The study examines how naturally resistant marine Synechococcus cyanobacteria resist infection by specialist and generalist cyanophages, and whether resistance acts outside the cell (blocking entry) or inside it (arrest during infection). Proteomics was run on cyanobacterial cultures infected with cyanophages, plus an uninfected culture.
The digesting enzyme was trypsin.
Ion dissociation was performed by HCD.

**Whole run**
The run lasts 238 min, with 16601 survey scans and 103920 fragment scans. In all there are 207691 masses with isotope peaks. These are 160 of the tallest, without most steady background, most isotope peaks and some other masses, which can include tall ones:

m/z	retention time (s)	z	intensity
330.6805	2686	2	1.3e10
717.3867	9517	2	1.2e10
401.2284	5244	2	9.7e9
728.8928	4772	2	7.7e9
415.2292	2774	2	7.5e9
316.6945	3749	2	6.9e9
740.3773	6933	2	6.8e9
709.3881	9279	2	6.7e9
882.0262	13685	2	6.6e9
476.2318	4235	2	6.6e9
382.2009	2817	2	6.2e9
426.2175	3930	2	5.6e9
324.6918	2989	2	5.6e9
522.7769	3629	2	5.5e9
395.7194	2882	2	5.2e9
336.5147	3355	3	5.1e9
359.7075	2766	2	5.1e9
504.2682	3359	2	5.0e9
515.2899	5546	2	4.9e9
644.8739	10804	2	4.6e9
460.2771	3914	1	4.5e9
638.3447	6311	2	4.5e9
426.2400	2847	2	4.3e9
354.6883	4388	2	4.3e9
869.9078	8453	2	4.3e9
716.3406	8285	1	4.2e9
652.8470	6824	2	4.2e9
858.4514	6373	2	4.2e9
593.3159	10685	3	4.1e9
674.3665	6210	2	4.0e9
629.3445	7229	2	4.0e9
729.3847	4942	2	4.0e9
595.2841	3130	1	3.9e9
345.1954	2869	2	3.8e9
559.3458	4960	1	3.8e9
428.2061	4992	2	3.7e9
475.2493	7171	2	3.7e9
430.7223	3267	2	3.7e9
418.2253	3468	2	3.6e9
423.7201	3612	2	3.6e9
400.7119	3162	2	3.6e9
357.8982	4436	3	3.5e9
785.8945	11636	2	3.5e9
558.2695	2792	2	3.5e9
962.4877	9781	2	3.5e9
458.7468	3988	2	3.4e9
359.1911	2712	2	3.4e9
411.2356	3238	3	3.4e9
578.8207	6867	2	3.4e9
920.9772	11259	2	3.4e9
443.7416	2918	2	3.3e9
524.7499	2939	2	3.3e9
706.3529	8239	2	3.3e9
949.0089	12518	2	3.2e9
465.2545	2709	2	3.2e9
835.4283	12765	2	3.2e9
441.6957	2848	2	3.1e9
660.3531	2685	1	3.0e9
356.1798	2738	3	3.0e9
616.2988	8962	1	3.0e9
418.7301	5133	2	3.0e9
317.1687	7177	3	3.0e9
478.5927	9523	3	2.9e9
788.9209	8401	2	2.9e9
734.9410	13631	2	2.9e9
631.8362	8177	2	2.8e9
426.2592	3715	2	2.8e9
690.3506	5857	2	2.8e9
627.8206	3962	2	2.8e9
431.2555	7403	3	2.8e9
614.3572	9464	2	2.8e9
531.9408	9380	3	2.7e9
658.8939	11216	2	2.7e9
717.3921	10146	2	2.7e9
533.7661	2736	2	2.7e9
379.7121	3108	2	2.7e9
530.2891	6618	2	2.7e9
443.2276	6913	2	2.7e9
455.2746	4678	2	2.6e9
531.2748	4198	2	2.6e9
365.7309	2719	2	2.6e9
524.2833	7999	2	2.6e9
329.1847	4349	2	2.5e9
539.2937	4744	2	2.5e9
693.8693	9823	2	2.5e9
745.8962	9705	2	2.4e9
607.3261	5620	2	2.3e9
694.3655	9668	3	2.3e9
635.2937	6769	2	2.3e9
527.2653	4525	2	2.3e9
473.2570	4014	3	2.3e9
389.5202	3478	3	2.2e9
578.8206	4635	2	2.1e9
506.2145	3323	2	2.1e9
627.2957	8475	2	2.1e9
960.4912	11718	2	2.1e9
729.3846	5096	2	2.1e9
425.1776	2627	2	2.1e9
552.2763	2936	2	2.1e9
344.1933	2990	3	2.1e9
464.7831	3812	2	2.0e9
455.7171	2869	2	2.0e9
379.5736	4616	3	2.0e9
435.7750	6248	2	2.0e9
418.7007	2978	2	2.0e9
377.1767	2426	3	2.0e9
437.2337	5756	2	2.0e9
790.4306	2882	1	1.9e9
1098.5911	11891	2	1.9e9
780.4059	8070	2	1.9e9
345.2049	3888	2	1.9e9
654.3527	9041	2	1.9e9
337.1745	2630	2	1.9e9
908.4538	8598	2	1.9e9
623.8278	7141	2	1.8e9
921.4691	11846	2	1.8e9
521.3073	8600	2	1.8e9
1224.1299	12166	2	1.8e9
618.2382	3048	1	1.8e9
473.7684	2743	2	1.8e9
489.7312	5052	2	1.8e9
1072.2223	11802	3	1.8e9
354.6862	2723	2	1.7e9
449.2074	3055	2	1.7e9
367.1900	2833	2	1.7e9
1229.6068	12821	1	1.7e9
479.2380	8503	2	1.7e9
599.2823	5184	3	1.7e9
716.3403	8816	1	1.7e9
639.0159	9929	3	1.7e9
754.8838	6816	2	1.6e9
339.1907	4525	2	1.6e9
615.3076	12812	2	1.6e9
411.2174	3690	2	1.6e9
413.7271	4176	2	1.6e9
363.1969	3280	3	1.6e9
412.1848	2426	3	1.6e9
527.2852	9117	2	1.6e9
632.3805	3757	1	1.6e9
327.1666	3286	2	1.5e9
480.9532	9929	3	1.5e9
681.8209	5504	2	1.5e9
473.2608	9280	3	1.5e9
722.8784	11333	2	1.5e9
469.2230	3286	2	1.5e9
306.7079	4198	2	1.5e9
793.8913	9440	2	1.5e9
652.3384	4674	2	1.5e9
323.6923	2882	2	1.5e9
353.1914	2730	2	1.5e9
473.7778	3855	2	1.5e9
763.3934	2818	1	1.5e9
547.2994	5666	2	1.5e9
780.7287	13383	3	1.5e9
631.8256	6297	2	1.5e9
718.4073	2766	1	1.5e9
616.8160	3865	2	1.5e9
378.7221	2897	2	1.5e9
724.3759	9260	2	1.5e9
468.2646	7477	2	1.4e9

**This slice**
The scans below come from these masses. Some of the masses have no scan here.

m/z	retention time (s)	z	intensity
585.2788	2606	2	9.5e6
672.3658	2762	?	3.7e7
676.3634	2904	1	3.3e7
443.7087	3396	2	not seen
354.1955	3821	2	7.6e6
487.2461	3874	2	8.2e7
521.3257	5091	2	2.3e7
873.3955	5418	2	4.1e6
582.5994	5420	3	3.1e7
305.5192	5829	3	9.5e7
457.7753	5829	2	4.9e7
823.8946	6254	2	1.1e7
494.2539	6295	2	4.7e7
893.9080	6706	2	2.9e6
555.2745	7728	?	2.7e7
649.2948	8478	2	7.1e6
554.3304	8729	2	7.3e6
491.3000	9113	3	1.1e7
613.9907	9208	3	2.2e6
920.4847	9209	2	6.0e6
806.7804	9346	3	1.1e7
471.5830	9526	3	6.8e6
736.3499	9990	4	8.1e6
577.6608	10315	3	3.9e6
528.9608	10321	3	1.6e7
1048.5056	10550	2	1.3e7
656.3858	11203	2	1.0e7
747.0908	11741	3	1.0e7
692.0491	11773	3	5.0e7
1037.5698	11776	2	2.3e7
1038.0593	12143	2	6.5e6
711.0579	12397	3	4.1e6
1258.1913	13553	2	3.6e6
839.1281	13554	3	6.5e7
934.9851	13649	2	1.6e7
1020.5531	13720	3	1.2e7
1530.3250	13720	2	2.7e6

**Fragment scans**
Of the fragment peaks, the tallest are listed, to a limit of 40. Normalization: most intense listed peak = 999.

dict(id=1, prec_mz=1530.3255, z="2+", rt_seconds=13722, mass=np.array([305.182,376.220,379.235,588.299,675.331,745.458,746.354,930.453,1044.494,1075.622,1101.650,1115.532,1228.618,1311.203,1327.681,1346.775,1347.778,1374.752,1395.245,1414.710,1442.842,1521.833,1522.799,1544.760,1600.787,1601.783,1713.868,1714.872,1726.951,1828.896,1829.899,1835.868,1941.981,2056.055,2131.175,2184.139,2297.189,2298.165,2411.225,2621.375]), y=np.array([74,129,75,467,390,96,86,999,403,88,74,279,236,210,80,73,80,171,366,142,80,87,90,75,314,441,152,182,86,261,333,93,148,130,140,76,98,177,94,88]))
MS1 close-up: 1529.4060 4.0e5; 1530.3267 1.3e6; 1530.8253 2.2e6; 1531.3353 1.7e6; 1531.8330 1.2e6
Candidate peptides:
  GTLPAPLLNQLIDLGESVLANPSASPDASAK	0.99
Labelled peaks: 930.453 y10, 588.299 y6, 1601.783 y17 iso1, 1044.494 y11, 675.331 y7, 1829.899 y19 iso1, 1600.787 y17, 1115.532 y12, 1828.896 y19, 1228.618 y13, 1714.872 y18 iso1, 1713.868 y18, 1941.981 y20, 1414.710 y15, 376.220 y4, 745.458 b8-H2O, 1347.778 b13 iso1, 1327.681 y14, 1442.842 b14-NH3, 379.235 LPAP internal, 305.182 y3, 1346.775 b13

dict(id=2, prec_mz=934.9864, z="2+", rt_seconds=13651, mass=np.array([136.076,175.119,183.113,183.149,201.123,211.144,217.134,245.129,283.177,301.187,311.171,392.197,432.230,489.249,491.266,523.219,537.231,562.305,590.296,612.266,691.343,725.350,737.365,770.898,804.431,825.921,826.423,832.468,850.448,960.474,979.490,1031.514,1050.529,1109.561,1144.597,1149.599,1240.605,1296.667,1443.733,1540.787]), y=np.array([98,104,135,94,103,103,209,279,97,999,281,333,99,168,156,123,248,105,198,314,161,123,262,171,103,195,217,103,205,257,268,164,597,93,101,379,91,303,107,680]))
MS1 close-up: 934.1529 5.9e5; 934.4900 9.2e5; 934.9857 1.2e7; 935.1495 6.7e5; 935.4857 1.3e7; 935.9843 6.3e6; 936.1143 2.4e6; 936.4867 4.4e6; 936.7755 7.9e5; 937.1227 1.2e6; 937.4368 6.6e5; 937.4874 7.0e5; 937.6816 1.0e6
Candidate peptides:
  LSQPFFVAEIFTGMPGK	0.99
Labelled peaks: 301.187 y3, 1540.787 y14, 1050.529 y10, 1149.599 y11, 392.197 PFF internal, 1296.667 y12, 311.171 b3-H2O, 245.129 PF internal, 979.490 y9, 737.365 y7, 826.423 y15-H2O++ iso1, 217.134 PF-CO internal, 850.448 y8, 590.296 y6, 825.921 y15-H2O++, 770.898 y14++, 489.249 y5, 691.343 PFFVAE internal, 491.266 PFFV internal, 183.113 b2-H2O, 1443.733 y13, 562.305 PFFVA internal, 201.123 b2, 432.230 y4, 283.177 y3-H2O

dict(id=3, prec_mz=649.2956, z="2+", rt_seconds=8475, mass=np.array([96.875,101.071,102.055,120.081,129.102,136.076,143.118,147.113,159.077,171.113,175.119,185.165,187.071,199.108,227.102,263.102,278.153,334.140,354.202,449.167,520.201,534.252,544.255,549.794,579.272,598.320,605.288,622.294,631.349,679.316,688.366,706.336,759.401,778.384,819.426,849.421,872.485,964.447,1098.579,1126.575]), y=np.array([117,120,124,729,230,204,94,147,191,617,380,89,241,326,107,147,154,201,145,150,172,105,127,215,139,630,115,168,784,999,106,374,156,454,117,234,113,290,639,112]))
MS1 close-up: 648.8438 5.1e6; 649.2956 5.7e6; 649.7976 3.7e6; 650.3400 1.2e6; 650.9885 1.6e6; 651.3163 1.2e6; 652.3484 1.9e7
Candidate peptides:
  DAFDAVGGFNER	0.99
Labelled peaks: 679.316 y6, 120.081 imm(F), 778.384 y7, 175.119 y1, 964.447 y9, 187.071 b2, 849.421 y8, 334.140 b3, 159.077 a2, 520.201 b5, 622.294 y5, 449.167 b4, 102.055 imm(E)
Another precursor seems to contribute: TPPELAADIVDR, 2+, precursor 648.84. Ions: 199.108 b2, 688.366 y6, 759.401 y7, 872.485 y8, 1098.579 y10

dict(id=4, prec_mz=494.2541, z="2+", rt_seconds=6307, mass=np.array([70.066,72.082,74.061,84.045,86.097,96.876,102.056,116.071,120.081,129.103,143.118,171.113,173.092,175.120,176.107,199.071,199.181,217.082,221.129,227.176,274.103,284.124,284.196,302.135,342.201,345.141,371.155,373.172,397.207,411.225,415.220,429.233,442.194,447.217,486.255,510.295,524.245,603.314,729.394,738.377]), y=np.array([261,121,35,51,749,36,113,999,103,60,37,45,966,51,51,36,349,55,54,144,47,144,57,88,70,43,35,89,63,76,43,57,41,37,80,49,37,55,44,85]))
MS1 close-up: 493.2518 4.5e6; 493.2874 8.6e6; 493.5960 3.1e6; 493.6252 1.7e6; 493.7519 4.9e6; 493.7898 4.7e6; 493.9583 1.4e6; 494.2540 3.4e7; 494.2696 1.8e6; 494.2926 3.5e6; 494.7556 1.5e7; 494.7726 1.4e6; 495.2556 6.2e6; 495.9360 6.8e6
Candidate peptides:
  IIDSVASEGP	0.99
Labelled peaks: 116.071 y1, 173.092 y2, 86.097 imm(L/I), 199.181 a2, 70.066 imm(P), 284.124 y3-H2O, 227.176 b2, 72.082 imm(V), 102.056 imm(E), 373.172 DSVA internal, 302.135 y3, 411.225 b4-H2O, 342.201 b3, 429.233 b4, 217.082 SE internal, 84.045 imm(E-H2O), 510.295 b5-H2O, 274.103 SEG internal, 171.113 VA internal, 345.141 ASEG internal, 415.220 IDSV internal, 442.194 y5-H2O, 143.118 VA-CO internal, 199.071 SE-H2O internal, 371.155 y4-H2O

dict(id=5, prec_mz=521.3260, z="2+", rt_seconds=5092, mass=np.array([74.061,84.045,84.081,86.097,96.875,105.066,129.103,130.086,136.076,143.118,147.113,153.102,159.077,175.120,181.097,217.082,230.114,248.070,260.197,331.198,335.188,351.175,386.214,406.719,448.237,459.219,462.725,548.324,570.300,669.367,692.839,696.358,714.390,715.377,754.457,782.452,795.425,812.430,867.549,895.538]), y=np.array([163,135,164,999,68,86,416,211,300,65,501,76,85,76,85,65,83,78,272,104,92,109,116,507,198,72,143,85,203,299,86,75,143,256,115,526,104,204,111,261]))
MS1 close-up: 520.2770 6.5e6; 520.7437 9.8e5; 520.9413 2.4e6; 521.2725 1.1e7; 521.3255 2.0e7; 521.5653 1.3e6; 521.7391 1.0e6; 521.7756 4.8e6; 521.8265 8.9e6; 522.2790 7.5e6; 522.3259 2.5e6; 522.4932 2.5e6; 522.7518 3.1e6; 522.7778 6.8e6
Candidate peptides:
  RLGNEVLLK	0.98
Labelled peaks: 86.097 imm(L/I), 782.452 b7, 147.113 y1, 129.103 y1-H2O, 669.367 b6, 260.197 y2, 895.538 b8, 130.086 y1-NH3, 570.300 b5, 84.081 imm(K-NH3), 84.045 imm(E-H2O), 754.457 a7, 335.188 b6++

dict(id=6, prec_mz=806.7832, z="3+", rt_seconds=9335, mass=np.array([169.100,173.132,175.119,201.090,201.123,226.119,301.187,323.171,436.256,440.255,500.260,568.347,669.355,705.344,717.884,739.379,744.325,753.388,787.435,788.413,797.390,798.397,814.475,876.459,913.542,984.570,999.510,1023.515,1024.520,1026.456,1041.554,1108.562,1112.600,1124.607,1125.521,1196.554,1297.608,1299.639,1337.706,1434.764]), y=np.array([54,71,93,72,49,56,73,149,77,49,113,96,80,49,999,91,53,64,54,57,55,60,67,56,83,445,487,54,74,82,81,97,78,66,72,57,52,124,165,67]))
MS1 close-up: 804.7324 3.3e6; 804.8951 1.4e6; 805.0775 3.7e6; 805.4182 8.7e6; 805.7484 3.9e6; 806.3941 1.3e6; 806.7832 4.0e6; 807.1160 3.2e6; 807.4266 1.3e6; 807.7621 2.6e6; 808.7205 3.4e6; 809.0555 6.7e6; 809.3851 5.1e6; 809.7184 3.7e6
Candidate peptides:
  TTTLKPTAVAPPQLPDQEELIR	0.90
Labelled peaks: 717.884 y12++, 999.510 y8, 984.570 b10, 1337.706 y11, 323.171 PPQ internal, 500.260 y8++, 175.119 y1, 913.542 b9, 669.355 y11++, 1112.600 y9, 436.256 PPQL internal, 1434.764 y12, 814.475 b8, 753.388 y13++, 226.119 PQ internal, 787.435 y6

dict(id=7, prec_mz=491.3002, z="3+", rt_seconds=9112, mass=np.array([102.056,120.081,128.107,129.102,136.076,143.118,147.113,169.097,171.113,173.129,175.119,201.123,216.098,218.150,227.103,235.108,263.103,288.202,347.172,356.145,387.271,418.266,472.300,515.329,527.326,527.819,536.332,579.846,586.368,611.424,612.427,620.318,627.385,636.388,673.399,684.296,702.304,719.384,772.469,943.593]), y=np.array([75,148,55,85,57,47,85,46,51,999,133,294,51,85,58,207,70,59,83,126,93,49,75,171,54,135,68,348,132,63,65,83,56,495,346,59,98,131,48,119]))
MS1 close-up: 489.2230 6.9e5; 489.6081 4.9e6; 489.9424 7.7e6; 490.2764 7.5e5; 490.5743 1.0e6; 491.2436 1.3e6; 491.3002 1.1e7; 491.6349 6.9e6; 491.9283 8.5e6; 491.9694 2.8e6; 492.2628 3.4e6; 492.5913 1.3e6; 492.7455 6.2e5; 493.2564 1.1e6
Candidate peptides:
  SILSQGGK[Carbamidomethyl]ILSIAK	0.70
Labelled peaks: 173.129 a2, 636.388 y12++, 579.846 y11++, 201.123 b2, 527.819 b10++, 943.593 y9, 218.150 y2, 147.113 y1, 129.102 y1-H2O, 472.300 y9++, 536.332 y10++, 627.385 y12-H2O++, 527.326 y10-H2O++, 216.098 SQ internal, 418.266 y4

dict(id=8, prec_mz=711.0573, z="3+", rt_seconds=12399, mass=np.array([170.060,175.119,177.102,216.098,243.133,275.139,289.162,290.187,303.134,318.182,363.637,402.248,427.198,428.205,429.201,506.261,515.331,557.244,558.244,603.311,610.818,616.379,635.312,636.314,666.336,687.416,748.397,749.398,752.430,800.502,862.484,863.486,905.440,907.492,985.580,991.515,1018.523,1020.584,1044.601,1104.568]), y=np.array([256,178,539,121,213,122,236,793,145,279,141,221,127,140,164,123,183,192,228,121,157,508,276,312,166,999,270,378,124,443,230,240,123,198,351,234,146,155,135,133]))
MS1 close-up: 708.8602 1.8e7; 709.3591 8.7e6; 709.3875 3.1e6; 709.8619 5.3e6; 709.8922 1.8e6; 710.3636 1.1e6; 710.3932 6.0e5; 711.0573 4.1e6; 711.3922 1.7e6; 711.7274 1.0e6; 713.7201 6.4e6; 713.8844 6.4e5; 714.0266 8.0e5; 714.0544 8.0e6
Candidate peptides:
  [Carbamidomethyl]-FLNSKEELQGQIATLLGGR	0.60
Labelled peaks: 687.416 y7, 290.187 a2, 177.102 a1, 616.379 y6, 800.502 y8, 985.580 y10, 318.182 b2, 289.162 y3, 402.248 y4, 243.133 EL internal, 907.492 y17++, 515.331 y5, 175.119 y1, 666.336 b11++, 1018.523 b8, 905.440 b7

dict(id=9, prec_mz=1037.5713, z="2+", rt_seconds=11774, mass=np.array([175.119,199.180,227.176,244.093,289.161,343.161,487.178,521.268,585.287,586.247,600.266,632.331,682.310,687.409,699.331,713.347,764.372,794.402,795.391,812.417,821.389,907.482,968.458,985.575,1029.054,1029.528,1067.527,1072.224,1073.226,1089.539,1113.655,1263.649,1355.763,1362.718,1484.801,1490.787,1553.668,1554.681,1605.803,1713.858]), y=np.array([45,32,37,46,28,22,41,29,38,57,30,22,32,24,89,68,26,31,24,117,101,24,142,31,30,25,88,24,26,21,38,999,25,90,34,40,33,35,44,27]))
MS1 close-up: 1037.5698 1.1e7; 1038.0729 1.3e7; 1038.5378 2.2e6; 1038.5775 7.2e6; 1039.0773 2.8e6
Candidate peptides:
  FLNSKEELQGQIATLLGGR	0.90
Labelled peaks: 175.119 y1, 1113.655 y11, 1484.801 y14, 985.575 y10, 1029.054 p-NH3++, 289.161 y3, 1355.763 y13, 687.409 y7, 907.482 y17++, 1089.539 b9
Another precursor seems to contribute: LIDQDQVPVVFGGWTSASR, 2+, precursor 1038.03. Ions: 227.176 b2, 521.268 y5, 585.287 b5, 713.347 b6, 812.417 b7, 821.389 y8, 968.458 y9, 1067.527 y10, 1263.649 y12, 1362.718 y13, 1605.803 y15

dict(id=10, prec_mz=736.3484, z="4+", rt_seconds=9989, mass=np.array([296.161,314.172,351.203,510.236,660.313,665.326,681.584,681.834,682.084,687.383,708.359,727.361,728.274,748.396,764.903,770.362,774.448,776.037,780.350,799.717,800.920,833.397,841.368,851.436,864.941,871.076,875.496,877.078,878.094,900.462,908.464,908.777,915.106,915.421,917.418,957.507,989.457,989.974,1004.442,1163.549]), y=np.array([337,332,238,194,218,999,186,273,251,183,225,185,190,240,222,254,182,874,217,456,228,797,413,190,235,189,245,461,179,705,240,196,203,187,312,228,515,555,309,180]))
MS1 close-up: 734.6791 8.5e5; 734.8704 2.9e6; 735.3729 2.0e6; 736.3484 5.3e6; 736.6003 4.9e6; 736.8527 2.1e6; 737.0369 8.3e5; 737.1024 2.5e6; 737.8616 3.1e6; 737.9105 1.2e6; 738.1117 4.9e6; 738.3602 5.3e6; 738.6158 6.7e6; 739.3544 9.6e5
Candidate peptides:
  EALMTAPNHPWVFETTLSHDPGSNYK	0.90
Labelled peaks: 665.326 y6, 776.037 y20+++, 833.397 y22+++, 877.078 y23+++, 799.717 y21+++, 296.161 b3-H2O, 314.172 b3, 917.418 y8, 1004.442 y9, 660.313 y12++, 780.350 y7, 1163.549 y20++

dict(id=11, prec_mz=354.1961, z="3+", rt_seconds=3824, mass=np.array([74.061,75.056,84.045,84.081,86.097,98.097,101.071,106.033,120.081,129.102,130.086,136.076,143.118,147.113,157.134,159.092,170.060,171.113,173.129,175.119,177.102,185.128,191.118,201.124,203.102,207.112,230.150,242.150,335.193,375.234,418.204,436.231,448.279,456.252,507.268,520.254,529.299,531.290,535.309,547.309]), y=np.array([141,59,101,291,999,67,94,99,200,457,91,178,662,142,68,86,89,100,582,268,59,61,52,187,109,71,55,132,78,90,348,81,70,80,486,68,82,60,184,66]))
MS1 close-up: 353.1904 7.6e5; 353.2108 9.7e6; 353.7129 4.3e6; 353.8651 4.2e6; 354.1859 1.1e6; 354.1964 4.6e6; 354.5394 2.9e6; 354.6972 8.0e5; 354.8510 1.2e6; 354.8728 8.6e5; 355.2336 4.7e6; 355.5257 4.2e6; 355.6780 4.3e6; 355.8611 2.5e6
Candidate peptides:
  TKDALLGADR selected as M+1	0.40
Labelled peaks: 86.097 imm(L/I), 418.204 y4, 84.081 imm(K-NH3), 175.119 y1, 74.061 a1, 242.150 LGA internal, 529.299 b5, 531.290 y5, 230.150 b2

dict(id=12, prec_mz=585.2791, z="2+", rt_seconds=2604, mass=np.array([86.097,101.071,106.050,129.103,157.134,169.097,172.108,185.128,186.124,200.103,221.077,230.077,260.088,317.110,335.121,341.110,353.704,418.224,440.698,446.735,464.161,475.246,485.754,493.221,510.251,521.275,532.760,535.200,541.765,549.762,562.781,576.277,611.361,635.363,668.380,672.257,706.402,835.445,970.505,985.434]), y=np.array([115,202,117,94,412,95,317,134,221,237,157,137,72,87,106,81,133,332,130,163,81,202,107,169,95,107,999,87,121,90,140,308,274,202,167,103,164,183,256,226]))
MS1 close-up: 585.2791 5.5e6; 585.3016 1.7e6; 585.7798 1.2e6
Candidate peptides:
  ALK[Carbamidomethyl]QHAEGGDS	0.70
Labelled peaks: 532.760 b10++, 157.134 a2, 418.224 b7++, 576.277 p-H2O++, 985.434 y9, 635.363 b5, 101.071 imm(Q), 475.246 b9++, 835.445 b7, 493.221 y9++, 706.402 b6, 446.735 b8++, 221.077 y2, 230.077 GGD internal, 185.128 b2, 353.704 b6++, 106.050 y1, 86.097 imm(L/I), 335.121 y4, 672.257 y7, 549.762 y10++, 535.200 y6, 317.110 y4-H2O, 464.161 y5, 260.088 y3-H2O

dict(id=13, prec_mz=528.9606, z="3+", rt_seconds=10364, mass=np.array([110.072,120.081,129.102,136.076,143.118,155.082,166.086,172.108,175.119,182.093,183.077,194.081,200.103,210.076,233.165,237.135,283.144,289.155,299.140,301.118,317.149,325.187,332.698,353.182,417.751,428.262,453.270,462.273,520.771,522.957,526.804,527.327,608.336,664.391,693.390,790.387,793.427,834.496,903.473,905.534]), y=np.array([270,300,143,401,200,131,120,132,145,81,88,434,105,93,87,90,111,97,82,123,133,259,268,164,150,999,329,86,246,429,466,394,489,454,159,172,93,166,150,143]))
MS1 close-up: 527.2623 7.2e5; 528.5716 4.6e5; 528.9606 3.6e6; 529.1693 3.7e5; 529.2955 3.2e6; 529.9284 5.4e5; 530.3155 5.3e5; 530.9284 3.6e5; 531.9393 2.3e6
Candidate peptides:
  QAGLYFAGIHVPVGR	0.99
Labelled peaks: 428.262 y4, 608.336 y11++, 526.804 y10++, 664.391 y6, 522.957 p-H2O+++, 136.076 imm(Y), 527.327 y5, 453.270 y9++, 120.081 imm(F), 110.072 imm(H), 332.698 y6++, 520.771 b10-H2O++, 790.387 b8-H2O, 834.496 y8, 353.182 b4-NH3, 693.390 y13++, 417.751 y8++, 903.473 b9-H2O, 175.119 y1, 905.534 y9, 172.108 a2, 200.103 b2, 237.135 HV internal, 183.077 b2-NH3, 182.093 b2-H2O

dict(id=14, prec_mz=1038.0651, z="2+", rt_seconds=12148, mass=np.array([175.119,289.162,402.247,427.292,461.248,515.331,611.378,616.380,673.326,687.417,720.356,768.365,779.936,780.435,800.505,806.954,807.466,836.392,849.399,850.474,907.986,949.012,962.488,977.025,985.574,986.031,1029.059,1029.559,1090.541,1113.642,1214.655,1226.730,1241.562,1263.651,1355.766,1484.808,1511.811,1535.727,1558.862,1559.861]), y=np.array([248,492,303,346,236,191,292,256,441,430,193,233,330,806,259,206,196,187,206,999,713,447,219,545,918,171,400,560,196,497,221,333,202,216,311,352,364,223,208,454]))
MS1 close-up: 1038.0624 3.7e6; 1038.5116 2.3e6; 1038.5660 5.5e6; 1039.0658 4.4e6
Compared with scan 9, this peptide measures about 0.99 Da heavier. The peaks in common include scan 9's y1, y3, y7, y10, y11, y13 and y14. Shifted by that mass, divided by the ion's charge: scan 9's b9 to 1090.541, y17++ to 907.986.
Candidate peptides:
  FLN[Deamidated]SKEELQGQIATLLGGR	0.99
Labelled peaks: 850.474 y16++, 985.574 y10, 907.986 y17++, 1029.559 p-NH3++, 1113.642 y11, 289.162 y3, 687.417 y7, 1029.059 p-H2O++, 1484.808 y14, 1226.730 y12, 1355.766 y13, 402.247 y4, 800.505 y8, 616.380 y6, 175.119 y1, 962.488 b8, 806.954 y15++, 849.399 b7, 1090.541 b9, 720.356 b6, 515.331 y5

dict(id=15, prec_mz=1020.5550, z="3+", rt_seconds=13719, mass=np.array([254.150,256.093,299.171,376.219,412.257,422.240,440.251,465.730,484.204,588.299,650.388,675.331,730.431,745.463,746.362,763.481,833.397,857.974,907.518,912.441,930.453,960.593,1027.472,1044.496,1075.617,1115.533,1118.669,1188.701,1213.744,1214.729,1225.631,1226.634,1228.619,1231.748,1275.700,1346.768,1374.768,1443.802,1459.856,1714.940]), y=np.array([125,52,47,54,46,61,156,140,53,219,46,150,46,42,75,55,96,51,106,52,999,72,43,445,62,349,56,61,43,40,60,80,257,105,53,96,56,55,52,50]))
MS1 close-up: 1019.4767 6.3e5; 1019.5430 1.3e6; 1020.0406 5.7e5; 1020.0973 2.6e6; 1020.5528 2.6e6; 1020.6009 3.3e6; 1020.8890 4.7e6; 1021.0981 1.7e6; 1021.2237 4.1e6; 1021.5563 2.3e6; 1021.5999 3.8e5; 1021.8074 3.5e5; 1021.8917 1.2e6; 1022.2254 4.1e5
The same neutral mass as scan 1, at another charge and at about the same time. Recurring here: that scan's b13, y4, y6, y7, y10, y11, y12 and y13.
Candidate peptides:
  GTLPAPLLNQLIDLGESVLANPSASPDASAK	0.90
Labelled peaks: 930.453 y10, 1044.496 y11, 1115.533 y12, 1228.619 y13, 588.299 y6, 440.251 b5, 675.331 y7, 465.730 y10++, 254.150 b3-H2O, 1231.748 b12, 833.397 y9, 1346.768 b13, 746.362 y8, 422.240 b5-H2O, 376.219 y4, 912.441 y10-H2O, 1459.856 b14, 1714.940 b17-H2O, 299.171 LAN internal, 412.257 a5, 650.388 b7, 1027.472 y11-NH3, 745.463 b8-H2O

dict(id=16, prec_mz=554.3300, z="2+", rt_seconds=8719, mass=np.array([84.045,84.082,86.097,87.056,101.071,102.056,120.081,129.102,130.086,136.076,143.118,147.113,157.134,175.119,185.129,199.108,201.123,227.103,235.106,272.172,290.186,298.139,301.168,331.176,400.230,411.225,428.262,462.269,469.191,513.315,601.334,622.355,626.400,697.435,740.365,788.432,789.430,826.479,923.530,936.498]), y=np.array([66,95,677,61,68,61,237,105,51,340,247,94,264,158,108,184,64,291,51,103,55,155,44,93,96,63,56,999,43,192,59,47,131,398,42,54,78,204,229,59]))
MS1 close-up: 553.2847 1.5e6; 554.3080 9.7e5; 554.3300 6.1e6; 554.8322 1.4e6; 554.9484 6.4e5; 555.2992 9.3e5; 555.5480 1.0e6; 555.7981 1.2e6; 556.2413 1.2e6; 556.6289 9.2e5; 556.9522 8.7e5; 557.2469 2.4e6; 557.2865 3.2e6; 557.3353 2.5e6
Candidate peptides:
  ALPEALLQPR	0.99
Labelled peaks: 462.269 y8++, 86.097 imm(L/I), 697.435 y6, 227.103 PE internal, 157.134 a2, 923.530 y8, 826.479 y7, 513.315 y4, 199.108 PE-CO internal, 175.119 y1, 298.139 PEA internal, 626.400 y5, 185.129 b2, 272.172 y2, 400.230 y3, 101.071 imm(Q), 84.045 imm(E-H2O), 411.225 b4, 102.056 imm(E)

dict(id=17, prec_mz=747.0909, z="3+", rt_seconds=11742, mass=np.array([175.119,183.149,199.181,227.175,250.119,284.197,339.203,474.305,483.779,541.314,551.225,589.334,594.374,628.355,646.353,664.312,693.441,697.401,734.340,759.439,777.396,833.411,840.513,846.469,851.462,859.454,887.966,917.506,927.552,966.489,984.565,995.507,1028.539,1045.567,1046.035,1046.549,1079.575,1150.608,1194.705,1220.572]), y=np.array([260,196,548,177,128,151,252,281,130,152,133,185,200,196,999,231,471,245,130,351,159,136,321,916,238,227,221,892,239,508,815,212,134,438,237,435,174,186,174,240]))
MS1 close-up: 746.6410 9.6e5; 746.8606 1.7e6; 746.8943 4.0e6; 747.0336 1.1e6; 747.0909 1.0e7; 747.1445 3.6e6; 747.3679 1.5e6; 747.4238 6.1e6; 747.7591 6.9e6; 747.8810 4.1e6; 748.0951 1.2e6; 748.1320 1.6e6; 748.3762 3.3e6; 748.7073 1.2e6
Candidate peptides:
  GVRPALVFSGPLQASLGDSLVR	0.99
Labelled peaks: 646.353 y6, 846.469 y8, 917.506 y9, 984.565 b10, 693.441 b7, 1045.567 y10, 759.439 y7, 840.513 b8, 474.305 y4, 175.119 y1, 339.203 PLQ internal, 697.401 b14++, 927.552 b9, 594.374 b6, 628.355 y12++, 589.334 y5, 1194.705 b12, 541.314 b11++, 284.197 ALV internal, 1028.539 y10-NH3, 483.779 b10-H2O++

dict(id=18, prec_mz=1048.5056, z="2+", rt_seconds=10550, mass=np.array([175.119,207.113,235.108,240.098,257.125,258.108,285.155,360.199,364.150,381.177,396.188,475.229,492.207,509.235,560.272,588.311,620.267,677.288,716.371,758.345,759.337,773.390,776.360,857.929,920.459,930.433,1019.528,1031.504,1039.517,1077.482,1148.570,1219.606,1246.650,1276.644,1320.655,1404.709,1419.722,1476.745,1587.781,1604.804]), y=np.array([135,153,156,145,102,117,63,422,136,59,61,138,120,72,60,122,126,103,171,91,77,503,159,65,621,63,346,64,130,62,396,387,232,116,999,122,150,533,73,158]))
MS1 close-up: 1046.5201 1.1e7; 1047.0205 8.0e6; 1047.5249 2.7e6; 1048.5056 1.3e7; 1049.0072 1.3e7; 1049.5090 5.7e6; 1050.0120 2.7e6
Candidate peptides:
  SFEQQGVTAEVFGGALDGQR	0.99
Labelled peaks: 1320.655 y13, 920.459 y9, 1476.745 y15, 773.390 y8, 360.199 y3, 1148.570 y11, 1219.606 y12, 1019.528 y10, 716.371 y7, 776.360 b7, 1604.804 y16, 235.108 b2, 207.113 a2, 1419.722 y14, 240.098 EQ-H2O internal, 475.229 y4, 364.150 b3, 175.119 y1, 620.267 b5, 588.311 y5, 492.207 b4, 258.108 EQ internal, 677.288 b6, 257.125 QQ internal, 758.345 b7-H2O, 759.337 b7-NH3, 1587.781 y16-NH3, 857.929 y17-H2O++, 285.155 QGV internal, 930.433 b9-H2O, 1077.482 b10

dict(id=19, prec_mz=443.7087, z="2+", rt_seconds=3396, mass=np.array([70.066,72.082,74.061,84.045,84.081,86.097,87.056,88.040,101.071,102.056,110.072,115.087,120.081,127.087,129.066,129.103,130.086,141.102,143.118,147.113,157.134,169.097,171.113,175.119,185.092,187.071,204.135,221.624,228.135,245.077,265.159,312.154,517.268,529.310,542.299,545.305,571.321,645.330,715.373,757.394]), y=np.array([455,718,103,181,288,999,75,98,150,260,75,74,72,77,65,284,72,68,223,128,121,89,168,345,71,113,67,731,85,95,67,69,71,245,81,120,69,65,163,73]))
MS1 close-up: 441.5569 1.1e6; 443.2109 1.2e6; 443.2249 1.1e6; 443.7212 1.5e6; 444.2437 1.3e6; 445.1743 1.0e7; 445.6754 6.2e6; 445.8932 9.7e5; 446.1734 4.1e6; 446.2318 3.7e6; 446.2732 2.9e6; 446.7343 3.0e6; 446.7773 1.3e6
Candidate peptides: no confident match

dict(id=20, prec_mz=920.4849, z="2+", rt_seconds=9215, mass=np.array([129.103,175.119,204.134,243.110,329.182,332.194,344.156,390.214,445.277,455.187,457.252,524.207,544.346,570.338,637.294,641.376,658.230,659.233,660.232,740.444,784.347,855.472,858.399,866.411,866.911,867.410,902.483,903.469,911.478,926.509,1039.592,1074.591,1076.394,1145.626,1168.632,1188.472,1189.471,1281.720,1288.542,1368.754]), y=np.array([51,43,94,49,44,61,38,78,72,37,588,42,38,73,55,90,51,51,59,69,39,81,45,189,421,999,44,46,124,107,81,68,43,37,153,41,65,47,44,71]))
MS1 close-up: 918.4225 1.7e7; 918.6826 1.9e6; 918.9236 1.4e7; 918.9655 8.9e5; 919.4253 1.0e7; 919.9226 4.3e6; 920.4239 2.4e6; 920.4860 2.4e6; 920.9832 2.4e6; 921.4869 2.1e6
Candidate peptides:
  QNTQSIELADVAIPQGR	0.99
Labelled peaks: 457.252 y4, 1168.632 y11, 911.478 p-H2O++, 926.509 y9, 641.376 y6, 1039.592 y10, 855.472 y8, 570.338 y5, 1368.754 y13, 740.444 y7, 243.110 b2, 1281.720 y12, 329.182 QSI internal, 175.119 y1, 784.347 b7-NH3, 344.156 b3, 455.187 b4-NH3

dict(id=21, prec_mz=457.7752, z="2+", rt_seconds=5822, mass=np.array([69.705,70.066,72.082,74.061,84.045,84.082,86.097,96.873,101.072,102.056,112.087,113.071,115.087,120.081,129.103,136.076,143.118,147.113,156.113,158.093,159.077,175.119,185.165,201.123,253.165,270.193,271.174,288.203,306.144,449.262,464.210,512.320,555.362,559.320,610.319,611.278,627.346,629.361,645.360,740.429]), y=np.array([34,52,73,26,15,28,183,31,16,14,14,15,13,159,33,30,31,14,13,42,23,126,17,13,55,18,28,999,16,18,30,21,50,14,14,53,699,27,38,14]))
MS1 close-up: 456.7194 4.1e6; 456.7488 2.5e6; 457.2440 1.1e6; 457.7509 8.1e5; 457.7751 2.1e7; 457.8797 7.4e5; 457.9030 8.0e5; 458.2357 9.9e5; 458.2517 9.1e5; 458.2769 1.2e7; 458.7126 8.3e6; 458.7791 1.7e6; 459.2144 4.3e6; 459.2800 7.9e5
Candidate peptides:
  RLLEDLR	0.85
Labelled peaks: 288.203 y2, 627.346 b5, 86.097 imm(L/I), 175.119 y1, 253.165 b2-NH3, 158.093 y1-NH3, 645.360 y5, 271.174 y2-NH3, 512.320 b4, 449.262 p-NH3++, 270.193 b2, 84.045 imm(E-H2O), 102.056 imm(E), 610.319 b5-NH3, 740.429 b6, 112.087 imm(R-NH3)

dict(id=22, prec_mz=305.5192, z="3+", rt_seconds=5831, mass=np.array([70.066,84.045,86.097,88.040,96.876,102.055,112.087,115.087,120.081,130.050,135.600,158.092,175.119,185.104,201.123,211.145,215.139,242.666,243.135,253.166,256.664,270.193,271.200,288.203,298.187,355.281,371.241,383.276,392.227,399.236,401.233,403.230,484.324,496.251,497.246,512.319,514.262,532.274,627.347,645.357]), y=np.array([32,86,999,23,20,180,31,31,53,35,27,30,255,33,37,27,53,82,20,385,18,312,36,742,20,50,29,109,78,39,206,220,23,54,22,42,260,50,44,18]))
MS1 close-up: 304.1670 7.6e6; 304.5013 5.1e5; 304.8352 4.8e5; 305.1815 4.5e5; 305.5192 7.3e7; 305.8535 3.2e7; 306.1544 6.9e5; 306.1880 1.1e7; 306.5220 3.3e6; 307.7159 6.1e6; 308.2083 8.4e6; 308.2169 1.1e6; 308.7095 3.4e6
Same neutral mass as scan 21, at another charge and at about the same time. Shared peaks include that scan's b2, b4, b5, y1, y2 and y5.
Candidate peptides:
  RLLEDLR	0.99
Labelled peaks: 86.097 imm(L/I), 288.203 y2, 253.166 b2-NH3, 270.193 b2, 514.262 y4-H2O, 175.119 y1, 403.230 y3, 102.055 imm(E), 383.276 b3, 84.045 imm(E-H2O), 215.139 LE-CO internal, 355.281 a3, 532.274 y4, 627.347 b5, 512.319 b4, 112.087 imm(R-NH3), 158.092 y1-NH3, 135.600 b2++, 484.324 a4, 88.040 imm(D), 243.135 LE internal, 645.357 y5, 256.664 b4++

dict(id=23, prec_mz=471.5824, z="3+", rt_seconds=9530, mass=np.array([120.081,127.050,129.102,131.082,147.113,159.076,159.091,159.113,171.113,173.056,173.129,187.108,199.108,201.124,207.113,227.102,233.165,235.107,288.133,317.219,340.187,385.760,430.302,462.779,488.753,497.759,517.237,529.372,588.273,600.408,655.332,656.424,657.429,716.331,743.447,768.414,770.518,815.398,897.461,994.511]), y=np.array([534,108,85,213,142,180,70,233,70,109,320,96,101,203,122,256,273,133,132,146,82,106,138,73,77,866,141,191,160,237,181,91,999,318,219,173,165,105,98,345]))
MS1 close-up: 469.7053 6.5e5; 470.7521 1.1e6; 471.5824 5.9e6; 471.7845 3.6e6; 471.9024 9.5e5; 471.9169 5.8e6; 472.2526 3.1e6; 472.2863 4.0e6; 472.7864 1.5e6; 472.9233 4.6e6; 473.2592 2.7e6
Candidate peptides:
  ASFIPEIWQGHK	0.99
Labelled peaks: 497.759 y8++, 120.081 imm(F), 994.511 y8, 131.082 a2, 655.332 y5, 159.076 b2, 768.414 y6, 147.113 y1, 288.133 b3-H2O, 897.461 y7, 129.102 y1-H2O, 340.187 IPE internal, 488.753 y8-H2O++, 159.091 imm(W)

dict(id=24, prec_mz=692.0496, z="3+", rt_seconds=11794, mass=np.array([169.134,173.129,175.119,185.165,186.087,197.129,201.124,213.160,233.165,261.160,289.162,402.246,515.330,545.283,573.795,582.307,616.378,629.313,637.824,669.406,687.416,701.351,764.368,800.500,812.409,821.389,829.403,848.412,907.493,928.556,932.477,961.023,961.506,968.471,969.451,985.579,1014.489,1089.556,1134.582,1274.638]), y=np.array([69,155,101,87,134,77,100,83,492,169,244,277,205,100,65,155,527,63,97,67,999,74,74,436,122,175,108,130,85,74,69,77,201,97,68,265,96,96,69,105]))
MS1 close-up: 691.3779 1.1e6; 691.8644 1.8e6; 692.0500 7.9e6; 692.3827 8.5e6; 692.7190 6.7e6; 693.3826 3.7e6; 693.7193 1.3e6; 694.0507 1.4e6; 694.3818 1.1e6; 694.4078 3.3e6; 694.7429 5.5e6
The same neutral mass as scan 9, at another charge and at about the same time. The peaks in common include that scan's b9, y1, y3, y7, y10 and y17++.
Candidate peptides:
  FLNSKEELQGQIATLLGGR	0.99
Labelled peaks: 687.416 y7, 616.378 y6, 233.165 a2, 800.500 y8, 402.246 y4, 985.579 y10, 289.162 y3, 515.330 y5, 961.506 b8, 261.160 b2, 186.087 QG internal, 848.412 b7, 1274.638 b11, 175.119 y1, 545.283 b9++, 637.824 b11++, 1089.556 b9, 907.493 y17++, 928.556 y9, 669.406 y7-H2O, 573.795 b10++, 629.313 b11-NH3++

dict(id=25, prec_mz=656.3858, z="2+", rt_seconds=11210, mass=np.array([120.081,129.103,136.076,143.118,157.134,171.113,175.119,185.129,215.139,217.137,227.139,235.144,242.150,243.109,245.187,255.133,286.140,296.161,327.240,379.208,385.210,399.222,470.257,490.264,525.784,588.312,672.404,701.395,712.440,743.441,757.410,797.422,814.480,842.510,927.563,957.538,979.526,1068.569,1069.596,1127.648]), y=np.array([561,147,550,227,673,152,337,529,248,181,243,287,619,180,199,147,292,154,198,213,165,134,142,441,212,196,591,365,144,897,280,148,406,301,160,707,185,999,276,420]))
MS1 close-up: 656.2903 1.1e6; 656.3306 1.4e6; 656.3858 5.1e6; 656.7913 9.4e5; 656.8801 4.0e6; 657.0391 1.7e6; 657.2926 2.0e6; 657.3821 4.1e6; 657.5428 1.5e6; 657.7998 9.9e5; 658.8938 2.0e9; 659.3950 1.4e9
Candidate peptides:
  ALGLDVAGVDIIR	0.99
Labelled peaks: 743.441 y7, 957.538 y9, 157.134 a2, 242.150 b3, 672.404 y6, 185.129 b2, 1127.648 y11, 175.119 y1, 842.510 y8, 286.140 GLD internal, 470.257 b5, 399.222 LGLD internal
Another precursor seems to contribute: EIAALLLVDQAR, 2+, precursor 656.39. Ions: 385.210 b4, 588.312 y5, 701.395 y6, 814.480 y7, 927.563 y8

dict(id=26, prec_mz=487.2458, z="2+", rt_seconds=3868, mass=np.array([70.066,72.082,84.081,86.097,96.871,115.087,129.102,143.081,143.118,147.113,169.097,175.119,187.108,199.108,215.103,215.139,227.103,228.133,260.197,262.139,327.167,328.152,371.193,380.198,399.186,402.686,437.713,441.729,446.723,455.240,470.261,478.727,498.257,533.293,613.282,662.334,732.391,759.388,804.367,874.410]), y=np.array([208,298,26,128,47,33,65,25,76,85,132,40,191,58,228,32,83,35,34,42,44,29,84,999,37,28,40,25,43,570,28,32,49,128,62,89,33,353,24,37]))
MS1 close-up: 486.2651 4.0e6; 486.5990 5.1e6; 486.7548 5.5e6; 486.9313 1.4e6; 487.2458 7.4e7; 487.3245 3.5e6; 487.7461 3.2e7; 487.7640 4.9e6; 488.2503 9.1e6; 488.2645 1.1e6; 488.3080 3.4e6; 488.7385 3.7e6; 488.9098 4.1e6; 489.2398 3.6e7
Candidate peptides:
  VDPETAVDK	0.99
Labelled peaks: 380.198 y7++, 759.388 y7, 72.082 imm(V), 215.103 b2, 70.066 imm(P), 187.108 a2, 533.293 y5, 662.334 y6, 147.113 y1, 371.193 y7-H2O++, 227.103 PE internal, 129.102 y1-H2O, 613.282 b6, 199.108 PE-CO internal, 498.257 PETAV internal, 262.139 y2, 437.713 y8++, 399.186 PETA internal, 874.410 y8, 478.727 p-NH3++, 328.152 PET internal, 84.081 imm(K-NH3)

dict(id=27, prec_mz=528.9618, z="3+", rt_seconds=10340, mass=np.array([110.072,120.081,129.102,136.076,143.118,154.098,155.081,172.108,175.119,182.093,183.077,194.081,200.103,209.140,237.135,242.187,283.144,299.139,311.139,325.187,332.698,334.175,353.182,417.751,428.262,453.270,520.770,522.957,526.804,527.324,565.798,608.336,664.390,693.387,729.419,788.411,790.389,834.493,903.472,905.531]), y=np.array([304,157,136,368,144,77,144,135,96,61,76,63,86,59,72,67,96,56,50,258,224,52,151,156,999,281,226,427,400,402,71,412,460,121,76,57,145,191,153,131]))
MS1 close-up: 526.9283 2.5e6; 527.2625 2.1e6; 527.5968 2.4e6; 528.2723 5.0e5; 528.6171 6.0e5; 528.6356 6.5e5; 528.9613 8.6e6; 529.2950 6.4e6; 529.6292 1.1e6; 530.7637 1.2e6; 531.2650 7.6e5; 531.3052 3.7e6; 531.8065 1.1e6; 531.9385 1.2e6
The same precursor as scan 13 and at about the same time. The peaks in common include that scan's y6++, y8, y8++, y9, y9++, y10++, y11++ and y13++.
Candidate peptides:
  QAGLYFAGIHVPVGR	0.99
Labelled peaks: 428.262 y4, 664.390 y6, 522.957 p-H2O+++, 608.336 y11++, 526.804 y10++, 136.076 imm(Y), 110.072 imm(H), 453.270 y9++, 520.770 b10-H2O++, 332.698 y6++, 834.493 y8, 120.081 imm(F), 417.751 y8++, 903.472 b9-H2O, 353.182 b4-NH3, 790.389 b8-H2O, 172.108 a2, 905.531 y9, 693.387 y13++, 175.119 y1, 283.144 YF-CO internal, 200.103 b2, 183.077 b2-NH3, 237.135 HV internal, 182.093 b2-H2O, 209.140 HV-CO internal, 334.175 GLY internal, 311.139 YF internal

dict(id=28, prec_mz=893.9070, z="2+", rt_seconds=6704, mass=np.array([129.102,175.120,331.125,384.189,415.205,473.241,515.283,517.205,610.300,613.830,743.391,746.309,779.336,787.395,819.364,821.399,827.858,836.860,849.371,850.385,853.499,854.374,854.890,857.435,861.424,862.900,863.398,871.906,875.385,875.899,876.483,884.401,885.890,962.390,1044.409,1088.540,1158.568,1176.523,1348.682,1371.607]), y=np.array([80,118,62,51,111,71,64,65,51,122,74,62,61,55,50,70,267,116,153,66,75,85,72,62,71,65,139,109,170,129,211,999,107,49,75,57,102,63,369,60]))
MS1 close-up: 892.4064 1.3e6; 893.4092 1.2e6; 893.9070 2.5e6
Candidate peptides:
  [Carbamidomethyl]-FEGDGHMVNPGEEIAK	0.20
  FEGDGH[Carbamidomethyl]MVNPGEEIAK	0.05
  FEGDGHM[Carbamidomethyl]VNPGEEIAK	0.05
Labelled peaks for the leading candidate: 129.102 y1-H2O, 1044.409 b9, 743.391 y7, 857.435 y8

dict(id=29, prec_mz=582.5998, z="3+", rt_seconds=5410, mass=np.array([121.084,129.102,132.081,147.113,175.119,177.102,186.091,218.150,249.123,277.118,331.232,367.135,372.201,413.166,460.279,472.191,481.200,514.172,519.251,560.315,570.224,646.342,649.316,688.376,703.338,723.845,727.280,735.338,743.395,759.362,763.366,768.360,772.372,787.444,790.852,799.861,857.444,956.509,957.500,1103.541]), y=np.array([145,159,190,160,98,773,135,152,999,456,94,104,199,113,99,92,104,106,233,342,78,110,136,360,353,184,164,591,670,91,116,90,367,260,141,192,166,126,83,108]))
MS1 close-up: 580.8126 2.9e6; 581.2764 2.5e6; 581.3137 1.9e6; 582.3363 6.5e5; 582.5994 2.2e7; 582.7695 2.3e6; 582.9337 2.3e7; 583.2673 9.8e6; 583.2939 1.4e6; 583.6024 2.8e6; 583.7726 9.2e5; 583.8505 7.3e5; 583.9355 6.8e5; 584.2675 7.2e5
Candidate peptides:
  FEGDGHM[Oxidation]VNPGEEIAK	0.99
Labelled peaks: 249.123 a2, 743.395 y7, 735.338 y14++, 277.118 b2, 703.338 y14-CH4SO++, 372.201 y7++, 799.861 y15++, 857.444 y8, 147.113 y1, 129.102 y1-H2O, 218.150 y2, 790.852 y15-H2O++, 649.316 y12++, 956.509 y9, 413.166 PGEE internal, 646.342 y6, 1103.541 y10, 367.135 GDGH internal, 460.279 y4, 331.232 y3

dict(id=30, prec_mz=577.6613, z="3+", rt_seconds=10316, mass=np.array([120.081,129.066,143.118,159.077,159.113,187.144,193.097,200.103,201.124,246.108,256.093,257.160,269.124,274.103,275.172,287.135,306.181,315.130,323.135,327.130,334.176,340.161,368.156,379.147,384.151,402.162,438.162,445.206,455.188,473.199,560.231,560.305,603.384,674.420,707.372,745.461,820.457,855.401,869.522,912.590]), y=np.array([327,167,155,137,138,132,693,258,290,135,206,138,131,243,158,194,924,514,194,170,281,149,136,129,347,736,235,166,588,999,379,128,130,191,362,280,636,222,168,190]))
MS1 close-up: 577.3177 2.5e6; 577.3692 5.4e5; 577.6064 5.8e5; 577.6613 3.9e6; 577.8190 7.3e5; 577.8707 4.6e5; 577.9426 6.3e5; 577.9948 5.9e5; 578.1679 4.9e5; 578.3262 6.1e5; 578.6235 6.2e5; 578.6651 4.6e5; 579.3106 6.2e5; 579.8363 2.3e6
Candidate peptides:
  SGTQVTAEVIAAASK[Carbamidomethyl]LK	0.30
  SGTQVTAEVIAAASKLK[Carbamidomethyl]	0.10
Labelled peaks for the leading candidate: 745.461 y7, 674.420 y6, 246.108 b3, 603.384 y5

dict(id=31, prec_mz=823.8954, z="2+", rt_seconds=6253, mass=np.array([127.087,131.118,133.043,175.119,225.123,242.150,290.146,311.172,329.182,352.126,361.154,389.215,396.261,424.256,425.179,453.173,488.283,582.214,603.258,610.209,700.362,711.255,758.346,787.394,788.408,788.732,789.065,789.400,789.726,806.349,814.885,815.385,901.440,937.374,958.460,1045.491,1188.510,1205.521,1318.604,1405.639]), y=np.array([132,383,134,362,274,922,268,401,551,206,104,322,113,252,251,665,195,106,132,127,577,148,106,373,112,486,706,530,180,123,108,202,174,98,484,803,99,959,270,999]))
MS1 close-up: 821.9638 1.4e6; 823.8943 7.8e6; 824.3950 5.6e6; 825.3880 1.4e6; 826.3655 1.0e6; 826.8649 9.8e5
Candidate peptides:
  LQSLC[Carbamidomethyl]SGNSPDVVDR	0.99
Labelled peaks: 1405.639 y13, 1205.521 y11, 242.150 b2, 1045.491 y10, 700.362 y6, 329.182 b3, 958.460 y9, 311.172 b3-H2O, 787.394 y7, 175.119 y1, 389.215 y3, 225.123 b2-NH3, 1318.604 y12, 290.146 y2, 424.256 b4-H2O, 815.385 p-NH3++, 488.283 y4, 901.440 y8, 133.043 imm(C(cam)), 814.885 p-H2O++, 758.346 y14-H2O++, 361.154 SLC[Carbamidomethyl] internal

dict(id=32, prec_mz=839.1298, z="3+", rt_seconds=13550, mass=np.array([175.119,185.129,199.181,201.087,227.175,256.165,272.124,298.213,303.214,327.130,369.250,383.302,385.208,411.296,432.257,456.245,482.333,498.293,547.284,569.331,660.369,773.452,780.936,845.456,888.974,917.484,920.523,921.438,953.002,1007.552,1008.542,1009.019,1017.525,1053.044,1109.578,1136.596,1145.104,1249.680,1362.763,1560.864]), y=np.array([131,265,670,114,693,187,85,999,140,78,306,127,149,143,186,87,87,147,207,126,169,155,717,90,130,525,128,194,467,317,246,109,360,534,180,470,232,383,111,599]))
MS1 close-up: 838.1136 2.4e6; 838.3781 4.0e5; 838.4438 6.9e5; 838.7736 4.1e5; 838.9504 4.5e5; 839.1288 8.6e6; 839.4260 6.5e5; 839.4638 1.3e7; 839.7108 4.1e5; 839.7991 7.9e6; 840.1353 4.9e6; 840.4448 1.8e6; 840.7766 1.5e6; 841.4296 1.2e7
Candidate peptides:
  LIALAEAGSEPTLLESFLIDEKR	0.99
Labelled peaks: 298.213 b3, 780.936 y13++, 227.175 b2, 199.181 a2, 1560.864 y13, 1053.044 y19++, 917.484 y16++, 1136.596 y9, 953.002 y17++, 1249.680 y10, 1017.525 y18++, 1007.552 y8, 369.250 IALA internal, 185.129 IA internal, 1145.104 y21++, 547.284 y4, 256.165 ALA internal, 432.257 y3, 1109.578 y20++, 660.369 y5, 773.452 y6, 385.208 ALAE internal, 411.296 b4, 303.214 y2, 175.119 y1, 888.974 y15++, 920.523 y7, 383.302 a4, 201.087 AE internal, 1362.763 y11, 1009.019 y18-NH3++, 845.456 y14++, 482.333 b5, 272.124 AEA internal

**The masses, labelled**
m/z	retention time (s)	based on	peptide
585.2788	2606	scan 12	ALK[Carbamidomethyl]QHAEGGDS (uncertain)
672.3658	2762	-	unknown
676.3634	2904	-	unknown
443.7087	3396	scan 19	unknown
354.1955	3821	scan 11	TKDALLGADR selected as M+1 (only a guess)
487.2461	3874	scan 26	VDPETAVDK
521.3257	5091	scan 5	RLGNEVLLK
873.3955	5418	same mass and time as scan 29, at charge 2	FEGDGHM[Oxidation]VNPGEEIAK
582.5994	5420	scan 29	FEGDGHM[Oxidation]VNPGEEIAK
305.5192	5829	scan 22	RLLEDLR
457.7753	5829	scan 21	RLLEDLR
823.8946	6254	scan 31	LQSLC[Carbamidomethyl]SGNSPDVVDR
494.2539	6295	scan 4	IIDSVASEGP
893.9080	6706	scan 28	[Carbamidomethyl]-FEGDGHMVNPGEEIAK (only a guess)
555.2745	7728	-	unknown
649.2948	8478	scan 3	DAFDAVGGFNER
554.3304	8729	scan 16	ALPEALLQPR
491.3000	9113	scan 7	SILSQGGK[Carbamidomethyl]ILSIAK (uncertain)
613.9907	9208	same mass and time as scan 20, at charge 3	QNTQSIELADVAIPQGR
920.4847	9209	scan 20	QNTQSIELADVAIPQGR
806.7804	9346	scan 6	TTTLKPTAVAPPQLPDQEELIR
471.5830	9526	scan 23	ASFIPEIWQGHK
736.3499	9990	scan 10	EALMTAPNHPWVFETTLSHDPGSNYK
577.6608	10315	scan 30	SGTQVTAEVIAAASK[Carbamidomethyl]LK (only a guess)
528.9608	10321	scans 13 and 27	QAGLYFAGIHVPVGR
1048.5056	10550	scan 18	SFEQQGVTAEVFGGALDGQR
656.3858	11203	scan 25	ALGLDVAGVDIIR
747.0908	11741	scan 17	GVRPALVFSGPLQASLGDSLVR
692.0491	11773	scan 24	FLNSKEELQGQIATLLGGR
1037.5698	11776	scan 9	FLNSKEELQGQIATLLGGR
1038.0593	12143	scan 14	FLN[Deamidated]SKEELQGQIATLLGGR
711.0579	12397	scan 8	[Carbamidomethyl]-FLNSKEELQGQIATLLGGR (uncertain)
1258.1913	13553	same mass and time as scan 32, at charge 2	LIALAEAGSEPTLLESFLIDEKR
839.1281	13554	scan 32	LIALAEAGSEPTLLESFLIDEKR
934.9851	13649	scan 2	LSQPFFVAEIFTGMPGK
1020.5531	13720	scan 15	GTLPAPLLNQLIDLGESVLANPSASPDASAK
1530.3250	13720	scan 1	GTLPAPLLNQLIDLGESVLANPSASPDASAK